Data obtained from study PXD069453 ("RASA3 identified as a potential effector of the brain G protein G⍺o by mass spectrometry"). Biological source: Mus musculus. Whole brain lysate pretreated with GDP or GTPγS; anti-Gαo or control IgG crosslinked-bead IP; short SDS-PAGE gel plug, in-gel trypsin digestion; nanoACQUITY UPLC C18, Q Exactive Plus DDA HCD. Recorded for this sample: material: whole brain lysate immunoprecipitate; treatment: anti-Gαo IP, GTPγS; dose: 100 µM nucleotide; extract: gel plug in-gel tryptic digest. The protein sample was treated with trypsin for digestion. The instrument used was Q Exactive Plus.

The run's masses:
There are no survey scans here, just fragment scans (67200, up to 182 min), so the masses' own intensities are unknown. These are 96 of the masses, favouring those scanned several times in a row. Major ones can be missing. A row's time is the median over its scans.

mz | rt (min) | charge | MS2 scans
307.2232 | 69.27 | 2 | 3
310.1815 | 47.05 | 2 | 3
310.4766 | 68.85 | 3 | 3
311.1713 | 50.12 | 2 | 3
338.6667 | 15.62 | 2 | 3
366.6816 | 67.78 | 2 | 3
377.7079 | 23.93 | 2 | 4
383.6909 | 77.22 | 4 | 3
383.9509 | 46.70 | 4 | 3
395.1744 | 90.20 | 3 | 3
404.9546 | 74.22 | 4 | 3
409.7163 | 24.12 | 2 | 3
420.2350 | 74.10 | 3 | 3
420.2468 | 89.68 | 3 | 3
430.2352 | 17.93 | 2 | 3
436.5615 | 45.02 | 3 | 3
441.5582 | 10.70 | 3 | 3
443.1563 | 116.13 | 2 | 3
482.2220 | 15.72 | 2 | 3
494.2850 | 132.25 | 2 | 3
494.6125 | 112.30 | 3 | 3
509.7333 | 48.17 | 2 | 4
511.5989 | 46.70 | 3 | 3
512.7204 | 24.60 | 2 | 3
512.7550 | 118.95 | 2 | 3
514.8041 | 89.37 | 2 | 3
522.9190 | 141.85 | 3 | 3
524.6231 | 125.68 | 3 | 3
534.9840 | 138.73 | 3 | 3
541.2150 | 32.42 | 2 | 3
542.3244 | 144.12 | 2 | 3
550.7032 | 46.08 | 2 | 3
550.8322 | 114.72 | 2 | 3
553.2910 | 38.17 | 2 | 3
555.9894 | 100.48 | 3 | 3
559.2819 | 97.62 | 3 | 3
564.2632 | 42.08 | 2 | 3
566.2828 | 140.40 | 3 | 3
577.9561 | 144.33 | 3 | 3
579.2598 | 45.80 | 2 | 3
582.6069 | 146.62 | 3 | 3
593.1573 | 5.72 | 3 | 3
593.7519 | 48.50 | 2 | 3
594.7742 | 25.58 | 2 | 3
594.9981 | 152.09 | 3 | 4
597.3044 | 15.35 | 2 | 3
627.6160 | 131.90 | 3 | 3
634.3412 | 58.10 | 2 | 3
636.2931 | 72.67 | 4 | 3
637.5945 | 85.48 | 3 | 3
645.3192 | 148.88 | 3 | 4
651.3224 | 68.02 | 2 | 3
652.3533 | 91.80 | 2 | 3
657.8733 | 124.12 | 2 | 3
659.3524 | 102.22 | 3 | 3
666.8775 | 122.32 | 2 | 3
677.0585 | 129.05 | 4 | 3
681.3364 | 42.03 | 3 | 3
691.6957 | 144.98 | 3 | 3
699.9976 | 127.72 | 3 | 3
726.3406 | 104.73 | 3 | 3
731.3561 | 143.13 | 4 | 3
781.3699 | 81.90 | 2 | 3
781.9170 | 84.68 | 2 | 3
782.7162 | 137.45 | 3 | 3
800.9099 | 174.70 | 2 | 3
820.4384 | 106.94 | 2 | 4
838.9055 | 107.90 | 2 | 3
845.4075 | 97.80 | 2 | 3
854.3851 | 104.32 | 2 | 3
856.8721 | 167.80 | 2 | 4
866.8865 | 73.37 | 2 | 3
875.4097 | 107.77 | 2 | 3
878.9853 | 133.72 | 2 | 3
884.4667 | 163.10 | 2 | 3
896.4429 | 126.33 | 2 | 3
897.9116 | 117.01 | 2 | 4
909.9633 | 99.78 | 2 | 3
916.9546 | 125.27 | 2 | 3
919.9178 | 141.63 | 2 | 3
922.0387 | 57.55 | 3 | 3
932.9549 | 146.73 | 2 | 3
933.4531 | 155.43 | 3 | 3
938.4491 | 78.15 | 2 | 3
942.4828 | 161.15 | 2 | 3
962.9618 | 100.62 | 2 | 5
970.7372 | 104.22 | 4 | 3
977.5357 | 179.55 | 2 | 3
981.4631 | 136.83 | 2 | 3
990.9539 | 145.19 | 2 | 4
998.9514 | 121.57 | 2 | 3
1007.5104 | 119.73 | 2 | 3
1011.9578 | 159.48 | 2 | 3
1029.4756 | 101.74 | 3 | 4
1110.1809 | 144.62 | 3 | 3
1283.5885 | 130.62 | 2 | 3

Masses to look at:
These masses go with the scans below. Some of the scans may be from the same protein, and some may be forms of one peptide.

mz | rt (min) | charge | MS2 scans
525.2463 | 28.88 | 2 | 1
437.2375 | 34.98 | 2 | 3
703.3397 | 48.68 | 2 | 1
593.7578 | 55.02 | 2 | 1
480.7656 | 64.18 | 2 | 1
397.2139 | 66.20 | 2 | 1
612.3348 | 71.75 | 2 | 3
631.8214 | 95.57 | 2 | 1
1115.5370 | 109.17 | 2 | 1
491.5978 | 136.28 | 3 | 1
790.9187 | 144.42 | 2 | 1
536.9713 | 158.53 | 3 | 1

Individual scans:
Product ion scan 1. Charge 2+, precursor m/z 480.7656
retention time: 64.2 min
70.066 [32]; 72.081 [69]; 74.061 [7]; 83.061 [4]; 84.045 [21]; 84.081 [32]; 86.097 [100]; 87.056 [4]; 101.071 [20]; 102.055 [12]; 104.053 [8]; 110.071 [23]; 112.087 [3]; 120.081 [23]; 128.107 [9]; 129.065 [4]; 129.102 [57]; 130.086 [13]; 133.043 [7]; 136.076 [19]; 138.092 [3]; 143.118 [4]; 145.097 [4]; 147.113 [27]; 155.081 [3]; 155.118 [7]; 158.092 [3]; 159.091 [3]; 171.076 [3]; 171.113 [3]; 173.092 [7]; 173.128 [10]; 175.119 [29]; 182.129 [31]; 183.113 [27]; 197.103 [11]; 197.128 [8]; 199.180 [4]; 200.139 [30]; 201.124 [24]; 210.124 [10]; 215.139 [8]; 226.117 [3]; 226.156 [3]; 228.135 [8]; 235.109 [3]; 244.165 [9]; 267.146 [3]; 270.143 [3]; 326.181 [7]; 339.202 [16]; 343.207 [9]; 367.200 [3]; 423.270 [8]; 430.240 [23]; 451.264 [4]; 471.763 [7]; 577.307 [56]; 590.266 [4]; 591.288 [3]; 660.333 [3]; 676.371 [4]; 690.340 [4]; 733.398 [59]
First choice: QVGVFSPAR
Confidence: high, 99%
Peak labels: 70.066 [Imm-P], 72.081 [Imm-V], 84.045 [Imm-Q-NH3], 101.071 [a1], 112.087 [Imm-R-NH3], 120.081 [Imm-F], 158.092 [y1-NH3], 175.119 [y1], 200.139 [a2], 210.124 [b2-H2O], 228.135 [b2], 235.109 [int(FS)], 267.146 [b3-H2O], 326.181 [y3-NH3], 343.207 [y3], 367.200 [y7^2+], 430.240 [y4], 471.763 [p-H2O^2+], 577.307 [y5], 676.371 [y6], 733.398 [y7]

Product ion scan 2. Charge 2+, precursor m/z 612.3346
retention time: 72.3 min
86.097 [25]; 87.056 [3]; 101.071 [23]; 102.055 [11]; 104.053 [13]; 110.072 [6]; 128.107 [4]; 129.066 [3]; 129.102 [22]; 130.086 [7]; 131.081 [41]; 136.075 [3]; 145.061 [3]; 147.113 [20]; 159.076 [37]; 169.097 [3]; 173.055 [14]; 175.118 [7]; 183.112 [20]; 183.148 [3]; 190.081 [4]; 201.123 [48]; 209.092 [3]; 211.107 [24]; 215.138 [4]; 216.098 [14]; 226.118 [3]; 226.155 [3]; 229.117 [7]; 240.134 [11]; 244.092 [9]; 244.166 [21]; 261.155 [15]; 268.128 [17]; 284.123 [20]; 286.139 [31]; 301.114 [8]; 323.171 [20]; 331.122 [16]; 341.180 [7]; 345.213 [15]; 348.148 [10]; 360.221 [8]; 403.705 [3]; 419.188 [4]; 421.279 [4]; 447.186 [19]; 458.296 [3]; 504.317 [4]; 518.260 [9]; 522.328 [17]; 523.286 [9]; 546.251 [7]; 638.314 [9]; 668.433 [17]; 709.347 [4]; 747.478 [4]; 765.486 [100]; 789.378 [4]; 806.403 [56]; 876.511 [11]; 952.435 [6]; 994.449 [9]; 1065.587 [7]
First choice: SAGDQPPLLTPK
Confidence: high, 99%
Peak labels: 86.097 [Imm-L/I], 101.071 [Imm-Q], 129.102 [y1-H2O], 130.086 [y1-NH3], 131.081 [a2], 147.113 [y1], 159.076 [b2], 216.098 [b3], 226.155 [y2-H2O], 244.092 [int(AGD)], 244.166 [y2], 301.114 [int(GDQ)], 323.171 [int(QPP)], 331.122 [b4], 345.213 [y3], 421.279 [int(PPLL)], 458.296 [y4], 522.328 [int(PPLLT)], 668.433 [y6], 747.478 [y7-H2O], 765.486 [y7], 876.511 [y8-NH3], 1065.587 [y10]

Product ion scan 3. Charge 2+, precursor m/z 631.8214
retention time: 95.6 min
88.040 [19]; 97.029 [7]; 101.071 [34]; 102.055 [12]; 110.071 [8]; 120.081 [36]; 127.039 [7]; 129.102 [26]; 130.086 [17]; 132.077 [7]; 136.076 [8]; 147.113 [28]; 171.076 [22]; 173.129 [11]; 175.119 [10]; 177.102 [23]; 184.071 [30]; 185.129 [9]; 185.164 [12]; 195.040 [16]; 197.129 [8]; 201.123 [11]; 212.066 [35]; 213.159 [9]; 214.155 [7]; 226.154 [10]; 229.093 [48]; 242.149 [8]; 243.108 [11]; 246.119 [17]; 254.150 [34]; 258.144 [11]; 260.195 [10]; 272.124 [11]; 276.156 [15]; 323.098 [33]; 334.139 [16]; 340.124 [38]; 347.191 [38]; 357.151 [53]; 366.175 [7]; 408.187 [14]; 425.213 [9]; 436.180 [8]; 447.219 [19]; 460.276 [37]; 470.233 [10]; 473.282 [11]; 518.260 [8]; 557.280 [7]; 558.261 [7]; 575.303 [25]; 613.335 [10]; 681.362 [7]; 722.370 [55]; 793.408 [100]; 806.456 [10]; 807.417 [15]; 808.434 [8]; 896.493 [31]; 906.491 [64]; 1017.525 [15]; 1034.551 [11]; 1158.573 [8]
First choice: NNQLAFDIAEK
Confidence: high, 99%
Peak labels: 88.040 [Imm-D], 101.071 [Imm-Q], 102.055 [Imm-E], 120.081 [Imm-F], 129.102 [y1-H2O], 130.086 [y1-NH3], 147.113 [y1], 185.129 [int(LA)], 212.066 [b2-NH3], 214.155 [int(QL-CO)], 229.093 [b2], 242.149 [int(QL)], 243.108 [int(NQ)], 258.144 [y2-H2O], 276.156 [y2], 334.139 [int(AFD)], 340.124 [b3-NH3], 347.191 [y3], 357.151 [b3], 460.276 [y4], 470.233 [b4], 575.303 [y5], 722.370 [y6], 793.408 [y7], 906.491 [y8], 1017.525 [y9-NH3], 1034.551 [y9]

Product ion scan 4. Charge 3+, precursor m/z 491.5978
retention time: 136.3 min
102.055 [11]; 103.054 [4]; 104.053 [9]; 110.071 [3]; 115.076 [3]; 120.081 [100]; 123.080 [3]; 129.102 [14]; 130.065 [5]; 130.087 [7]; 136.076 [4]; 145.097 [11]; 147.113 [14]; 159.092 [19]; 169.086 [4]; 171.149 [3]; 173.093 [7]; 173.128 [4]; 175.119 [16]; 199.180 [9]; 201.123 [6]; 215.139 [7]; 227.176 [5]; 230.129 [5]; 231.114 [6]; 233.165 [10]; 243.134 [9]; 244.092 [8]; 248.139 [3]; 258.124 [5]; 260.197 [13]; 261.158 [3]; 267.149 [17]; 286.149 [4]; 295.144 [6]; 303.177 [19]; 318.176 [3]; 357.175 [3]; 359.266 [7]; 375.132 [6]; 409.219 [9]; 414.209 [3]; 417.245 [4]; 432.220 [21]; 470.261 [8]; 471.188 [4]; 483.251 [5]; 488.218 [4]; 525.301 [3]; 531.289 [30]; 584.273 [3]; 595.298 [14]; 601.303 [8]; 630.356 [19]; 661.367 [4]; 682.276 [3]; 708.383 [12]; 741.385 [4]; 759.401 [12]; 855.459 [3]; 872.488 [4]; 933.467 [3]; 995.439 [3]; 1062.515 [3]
First choice: ILNEMLEVVEQR
Confidence: high, 99%
Peak labels: 102.055 [Imm-E], 104.053 [Imm-M], 175.119 [y1], 199.180 [a2], 227.176 [b2], 286.149 [y2-NH3], 303.177 [y2], 357.175 [int(LNE)], 375.132 [int(NEM)], 414.209 [y3-H2O], 432.220 [y3], 470.261 [b4], 488.218 [int(LNEM)], 531.289 [y4], 584.273 [b5-NH3], 601.303 [b5], 630.356 [y5], 741.385 [y6-H2O], 759.401 [y6], 855.459 [y7-NH3], 872.488 [y7]

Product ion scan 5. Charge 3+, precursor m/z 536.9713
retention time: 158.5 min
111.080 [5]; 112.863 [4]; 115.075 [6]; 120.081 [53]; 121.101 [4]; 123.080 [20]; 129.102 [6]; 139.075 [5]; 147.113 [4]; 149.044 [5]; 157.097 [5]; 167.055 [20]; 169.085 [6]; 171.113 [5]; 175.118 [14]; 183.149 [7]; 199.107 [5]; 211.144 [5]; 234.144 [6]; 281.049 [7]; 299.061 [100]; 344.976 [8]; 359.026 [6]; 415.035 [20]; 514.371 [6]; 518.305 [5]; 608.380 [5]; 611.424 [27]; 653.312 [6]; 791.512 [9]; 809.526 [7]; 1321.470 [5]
First choice: SPEEPLFPTPLLLR
Confidence: fairly high, 90%
Peak labels: 120.081 [Imm-F], 157.097 [a2], 175.118 [y1], 514.371 [y4], 611.424 [y5], 653.312 [b6], 791.512 [y7-H2O], 809.526 [y7]

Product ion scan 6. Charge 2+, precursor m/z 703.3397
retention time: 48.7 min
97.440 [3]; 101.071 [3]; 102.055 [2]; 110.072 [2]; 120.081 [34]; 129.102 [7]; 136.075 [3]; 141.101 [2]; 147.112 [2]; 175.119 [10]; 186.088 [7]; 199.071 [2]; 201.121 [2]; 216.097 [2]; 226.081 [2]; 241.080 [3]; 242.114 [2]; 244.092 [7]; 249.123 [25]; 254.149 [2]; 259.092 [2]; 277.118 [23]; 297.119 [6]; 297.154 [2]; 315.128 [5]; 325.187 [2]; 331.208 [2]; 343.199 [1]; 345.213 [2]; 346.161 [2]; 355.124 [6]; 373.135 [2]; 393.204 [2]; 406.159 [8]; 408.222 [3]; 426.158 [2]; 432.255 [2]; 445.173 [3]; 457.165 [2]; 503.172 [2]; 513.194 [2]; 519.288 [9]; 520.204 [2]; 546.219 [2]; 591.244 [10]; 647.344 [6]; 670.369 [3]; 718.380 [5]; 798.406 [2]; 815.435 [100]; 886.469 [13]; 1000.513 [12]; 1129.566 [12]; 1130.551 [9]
First choice: FEENAPAQSTGVR
Confidence: high, 99%
Peak labels: 101.071 [Imm-Q], 102.055 [Imm-E], 120.081 [Imm-F], 175.119 [y1], 186.088 [int(NA)], 216.097 [int(QS)], 226.081 [int(EN-H2O)], 241.080 [int(EE-H2O)], 244.092 [int(EN)], 249.123 [a2], 259.092 [int(EE)], 277.118 [b2], 297.119 [int(ENA-H2O)], 297.154 [int(PAQ)], 315.128 [int(ENA)], 331.208 [y3], 355.124 [int(EEN-H2O)], 373.135 [int(EEN)], 406.159 [b3], 408.222 [y8^2+], 432.255 [y4], 503.172 [b4-NH3], 519.288 [y5], 520.204 [b4], 591.244 [b5], 647.344 [y6], 718.380 [y7], 798.406 [y8-NH3], 815.435 [y8], 886.469 [y9], 1000.513 [y10], 1129.566 [y11]

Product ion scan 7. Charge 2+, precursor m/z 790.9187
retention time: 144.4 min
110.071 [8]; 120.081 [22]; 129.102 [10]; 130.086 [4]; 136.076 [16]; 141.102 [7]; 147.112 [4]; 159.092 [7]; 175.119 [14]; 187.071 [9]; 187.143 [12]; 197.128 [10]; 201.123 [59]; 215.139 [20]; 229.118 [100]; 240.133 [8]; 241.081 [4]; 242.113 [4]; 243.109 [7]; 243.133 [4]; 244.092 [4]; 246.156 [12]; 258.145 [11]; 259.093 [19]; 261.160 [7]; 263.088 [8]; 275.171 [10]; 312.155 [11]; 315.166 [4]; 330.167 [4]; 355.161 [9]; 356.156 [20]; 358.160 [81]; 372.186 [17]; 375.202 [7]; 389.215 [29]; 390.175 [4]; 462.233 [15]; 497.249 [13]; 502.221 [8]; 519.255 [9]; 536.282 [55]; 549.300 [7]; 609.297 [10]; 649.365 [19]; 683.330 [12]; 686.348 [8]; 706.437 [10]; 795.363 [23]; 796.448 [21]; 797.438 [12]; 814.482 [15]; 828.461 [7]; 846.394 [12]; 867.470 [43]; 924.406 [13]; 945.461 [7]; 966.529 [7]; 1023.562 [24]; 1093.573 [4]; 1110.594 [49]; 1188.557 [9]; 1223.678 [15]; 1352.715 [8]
First choice: VEEISGVAFIFNQK
Confidence: high, 99%
Peak labels: 120.081 [Imm-F], 129.102 [y1-H2O], 130.086 [y1-NH3], 147.112 [y1], 201.123 [a2], 215.139 [int(EI-CO)], 229.118 [b2], 241.081 [int(EE-H2O)], 243.109 [int(NQ)], 243.133 [int(EI)], 258.145 [y2-NH3], 259.093 [int(EE)], 261.160 [int(FI)], 275.171 [y2], 315.166 [int(SGVA)], 330.167 [a3], 358.160 [b3], 372.186 [y3-NH3], 375.202 [int(IFN)], 389.215 [y3], 390.175 [int(FNQ)], 519.255 [y4-NH3], 536.282 [y4], 649.365 [y5], 867.470 [y7], 1023.562 [y9], 1093.573 [y10-NH3], 1110.594 [y10], 1223.678 [y11], 1352.715 [y12]

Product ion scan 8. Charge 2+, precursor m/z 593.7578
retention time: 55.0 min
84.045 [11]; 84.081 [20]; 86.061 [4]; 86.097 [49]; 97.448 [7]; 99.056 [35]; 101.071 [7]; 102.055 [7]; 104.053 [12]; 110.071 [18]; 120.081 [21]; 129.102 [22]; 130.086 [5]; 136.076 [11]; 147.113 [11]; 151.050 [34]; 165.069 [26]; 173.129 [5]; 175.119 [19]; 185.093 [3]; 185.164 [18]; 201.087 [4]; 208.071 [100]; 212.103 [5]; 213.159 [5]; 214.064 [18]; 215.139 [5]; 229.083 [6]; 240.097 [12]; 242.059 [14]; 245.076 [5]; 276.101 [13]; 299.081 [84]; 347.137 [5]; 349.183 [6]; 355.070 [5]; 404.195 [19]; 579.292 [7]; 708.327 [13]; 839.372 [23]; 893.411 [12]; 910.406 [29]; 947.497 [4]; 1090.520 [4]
First choice: M(+15.99)QAMEMVSSR via the M+1 peak
Confidence: high, 99%
Peak labels: 84.045 [Imm-E-H2O], 101.071 [Imm-Q], 102.055 [Imm-E], 104.053 [Imm-M], 175.119 [y1], 212.103 [b2-CH4SO], 276.101 [b2], 347.137 [b3], 349.183 [y3], 579.292 [y5], 708.327 [y6], 839.372 [y7], 910.406 [y8]

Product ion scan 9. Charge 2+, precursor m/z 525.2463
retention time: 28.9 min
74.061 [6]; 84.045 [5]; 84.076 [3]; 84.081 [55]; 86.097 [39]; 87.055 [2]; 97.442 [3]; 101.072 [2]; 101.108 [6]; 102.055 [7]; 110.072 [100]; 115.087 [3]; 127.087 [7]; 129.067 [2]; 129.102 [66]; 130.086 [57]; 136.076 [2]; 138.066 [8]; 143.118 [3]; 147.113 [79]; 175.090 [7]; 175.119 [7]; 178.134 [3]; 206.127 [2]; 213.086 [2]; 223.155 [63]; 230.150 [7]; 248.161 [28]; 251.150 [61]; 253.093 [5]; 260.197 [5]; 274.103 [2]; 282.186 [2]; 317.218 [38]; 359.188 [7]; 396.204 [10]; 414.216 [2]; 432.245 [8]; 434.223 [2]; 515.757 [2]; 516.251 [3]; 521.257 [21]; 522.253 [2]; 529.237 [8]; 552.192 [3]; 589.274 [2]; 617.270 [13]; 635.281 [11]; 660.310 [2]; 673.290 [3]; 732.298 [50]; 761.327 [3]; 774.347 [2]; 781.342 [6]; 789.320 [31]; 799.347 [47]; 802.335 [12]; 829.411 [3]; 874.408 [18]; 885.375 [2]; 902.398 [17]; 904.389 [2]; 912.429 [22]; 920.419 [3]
First choice: HLYDSGETK
Confidence: high, 99%
Peak labels: 74.061 [Imm-T], 84.045 [Imm-E-H2O], 84.081 [Imm-K-NH3], 86.097 [Imm-L/I], 101.108 [Imm-K], 102.055 [Imm-E], 110.072 [Imm-H], 129.102 [y1-H2O], 130.086 [y1-NH3], 136.076 [Imm-Y], 147.113 [y1], 223.155 [a2], 230.150 [y2-H2O], 248.161 [y2], 251.150 [b2], 274.103 [int(SGE)], 359.188 [y3-H2O], 396.204 [b3-H2O], 414.216 [b3], 434.223 [y4], 521.257 [y5], 529.237 [b4], 673.290 [b6], 781.342 [y7-H2O], 799.347 [y7], 802.335 [b7], 885.375 [b8-H2O], 912.429 [y8]

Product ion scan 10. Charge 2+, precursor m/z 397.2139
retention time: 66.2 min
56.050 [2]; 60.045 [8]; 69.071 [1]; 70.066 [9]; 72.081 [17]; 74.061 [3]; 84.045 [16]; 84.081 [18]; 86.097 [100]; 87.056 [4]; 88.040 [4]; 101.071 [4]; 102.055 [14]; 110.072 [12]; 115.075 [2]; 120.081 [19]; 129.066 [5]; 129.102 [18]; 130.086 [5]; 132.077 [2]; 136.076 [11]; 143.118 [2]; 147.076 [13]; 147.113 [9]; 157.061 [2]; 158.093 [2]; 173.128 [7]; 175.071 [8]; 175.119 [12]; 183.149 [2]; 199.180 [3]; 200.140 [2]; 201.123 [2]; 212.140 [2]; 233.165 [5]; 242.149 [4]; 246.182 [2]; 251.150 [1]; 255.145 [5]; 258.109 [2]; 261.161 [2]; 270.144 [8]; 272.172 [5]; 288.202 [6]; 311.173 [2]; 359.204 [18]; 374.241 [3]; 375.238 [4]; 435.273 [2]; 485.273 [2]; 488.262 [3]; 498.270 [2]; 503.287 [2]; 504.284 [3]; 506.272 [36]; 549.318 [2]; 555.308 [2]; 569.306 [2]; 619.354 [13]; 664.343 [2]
First choice: SSLFSPR
Confidence: high, 99%
Peak labels: 60.045 [a1], 70.066 [Imm-P], 86.097 [Imm-L/I], 120.081 [Imm-F], 147.076 [a2], 157.061 [b2-H2O], 158.093 [y1-NH3], 173.128 [int(SL-CO)], 175.071 [b2], 175.119 [y1], 201.123 [int(SL)], 233.165 [int(LF-CO)], 255.145 [y2-NH3], 261.161 [int(LF)], 270.144 [b3-H2O], 272.172 [y2], 359.204 [y3], 488.262 [y4-H2O], 506.272 [y4], 619.354 [y5]

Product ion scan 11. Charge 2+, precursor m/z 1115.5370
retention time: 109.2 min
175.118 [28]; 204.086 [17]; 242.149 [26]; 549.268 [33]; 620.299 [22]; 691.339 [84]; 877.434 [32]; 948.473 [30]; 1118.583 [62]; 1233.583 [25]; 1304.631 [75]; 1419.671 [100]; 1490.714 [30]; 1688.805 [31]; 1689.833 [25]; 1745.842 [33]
First choice: GALQDGPTADAN(+0.98)GLASVAASSAER
Confidence: high, 98%
Peak labels: 175.118 [y1], 242.149 [b3], 549.268 [y5], 620.299 [y6], 691.339 [y7], 877.434 [y9], 948.473 [y10], 1118.583 [y12], 1233.583 [y13], 1304.631 [y14], 1419.671 [y15], 1490.714 [y16], 1688.805 [y18], 1745.842 [y19]

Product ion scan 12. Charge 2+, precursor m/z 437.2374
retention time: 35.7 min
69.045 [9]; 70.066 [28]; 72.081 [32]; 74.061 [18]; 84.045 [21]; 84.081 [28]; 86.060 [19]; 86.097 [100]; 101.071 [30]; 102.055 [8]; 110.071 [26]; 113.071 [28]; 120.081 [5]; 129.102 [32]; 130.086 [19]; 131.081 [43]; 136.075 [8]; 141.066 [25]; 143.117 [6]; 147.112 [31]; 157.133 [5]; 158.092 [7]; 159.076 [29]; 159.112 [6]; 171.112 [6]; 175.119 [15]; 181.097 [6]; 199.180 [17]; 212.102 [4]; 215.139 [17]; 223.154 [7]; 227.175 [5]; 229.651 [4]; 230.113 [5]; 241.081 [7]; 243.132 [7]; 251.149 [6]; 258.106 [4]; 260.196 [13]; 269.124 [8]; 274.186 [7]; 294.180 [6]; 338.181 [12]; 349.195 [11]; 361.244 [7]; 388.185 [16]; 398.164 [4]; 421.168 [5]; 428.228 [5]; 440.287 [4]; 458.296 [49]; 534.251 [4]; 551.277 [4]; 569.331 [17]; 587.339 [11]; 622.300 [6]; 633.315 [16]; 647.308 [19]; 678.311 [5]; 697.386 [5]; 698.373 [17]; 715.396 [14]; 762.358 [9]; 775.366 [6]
First choice: GTQEPTLK
Confidence: high, 99%
Peak labels: 70.066 [Imm-P], 74.061 [Imm-T], 84.045 [Imm-E-H2O], 84.081 [Imm-K-NH3], 86.097 [Imm-L/I], 101.071 [Imm-Q], 102.055 [Imm-E], 129.102 [y1-H2O], 130.086 [y1-NH3], 131.081 [a2], 141.066 [b2-H2O], 147.112 [y1], 159.076 [b2], 212.102 [int(TQ-H2O)], 215.139 [int(TL)], 229.651 [y4^2+], 230.113 [int(TQ)], 258.106 [int(QE)], 260.196 [y2], 269.124 [b3-H2O], 349.195 [y6-H2O^2+], 361.244 [y3], 398.164 [b4-H2O], 428.228 [p-H2O^2+], 440.287 [y4-H2O], 458.296 [y4], 569.331 [y5-H2O], 587.339 [y5], 697.386 [y6-H2O], 698.373 [y6-NH3], 715.396 [y6]

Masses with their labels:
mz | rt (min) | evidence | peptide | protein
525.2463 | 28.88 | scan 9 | HLYDSGETK | Mical3
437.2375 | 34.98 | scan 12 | GTQEPTLK | Mical3
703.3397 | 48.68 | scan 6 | FEENAPAQSTGVR | Mical3
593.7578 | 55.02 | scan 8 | M(+15.99)QAMEMVSSR via the M+1 peak | Mical3
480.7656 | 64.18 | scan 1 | QVGVFSPAR | Mical3
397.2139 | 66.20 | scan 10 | SSLFSPR | Mical3
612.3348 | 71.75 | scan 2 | SAGDQPPLLTPK | Mical3
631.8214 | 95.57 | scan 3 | NNQLAFDIAEK | Mical3
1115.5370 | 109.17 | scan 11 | GALQDGPTADAN(+0.98)GLASVAASSAER | Mical3
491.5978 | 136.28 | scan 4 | ILNEMLEVVEQR | Mical3
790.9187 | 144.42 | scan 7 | VEEISGVAFIFNQK | Mical3 (or a close relative)
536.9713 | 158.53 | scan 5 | SPEEPLFPTPLLLR | Mical3

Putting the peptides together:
- Scans 1, 2, 3, 4, 5, 6, 7, 8, 9, 10, 11 and 12: 12 peptides of [F-actin]-monooxygenase MICAL3 (Mical3, Q8CJ19). These scans cover residues 260-273, 486-494, 578-588, 733-745, 843-866, 1162-1170, 1187-1200, 1392-1403, 1616-1625, 1648-1655, 1691-1697 and 1947-1958 of its 1993 residues. 1 of the peptides could also come from a close relative.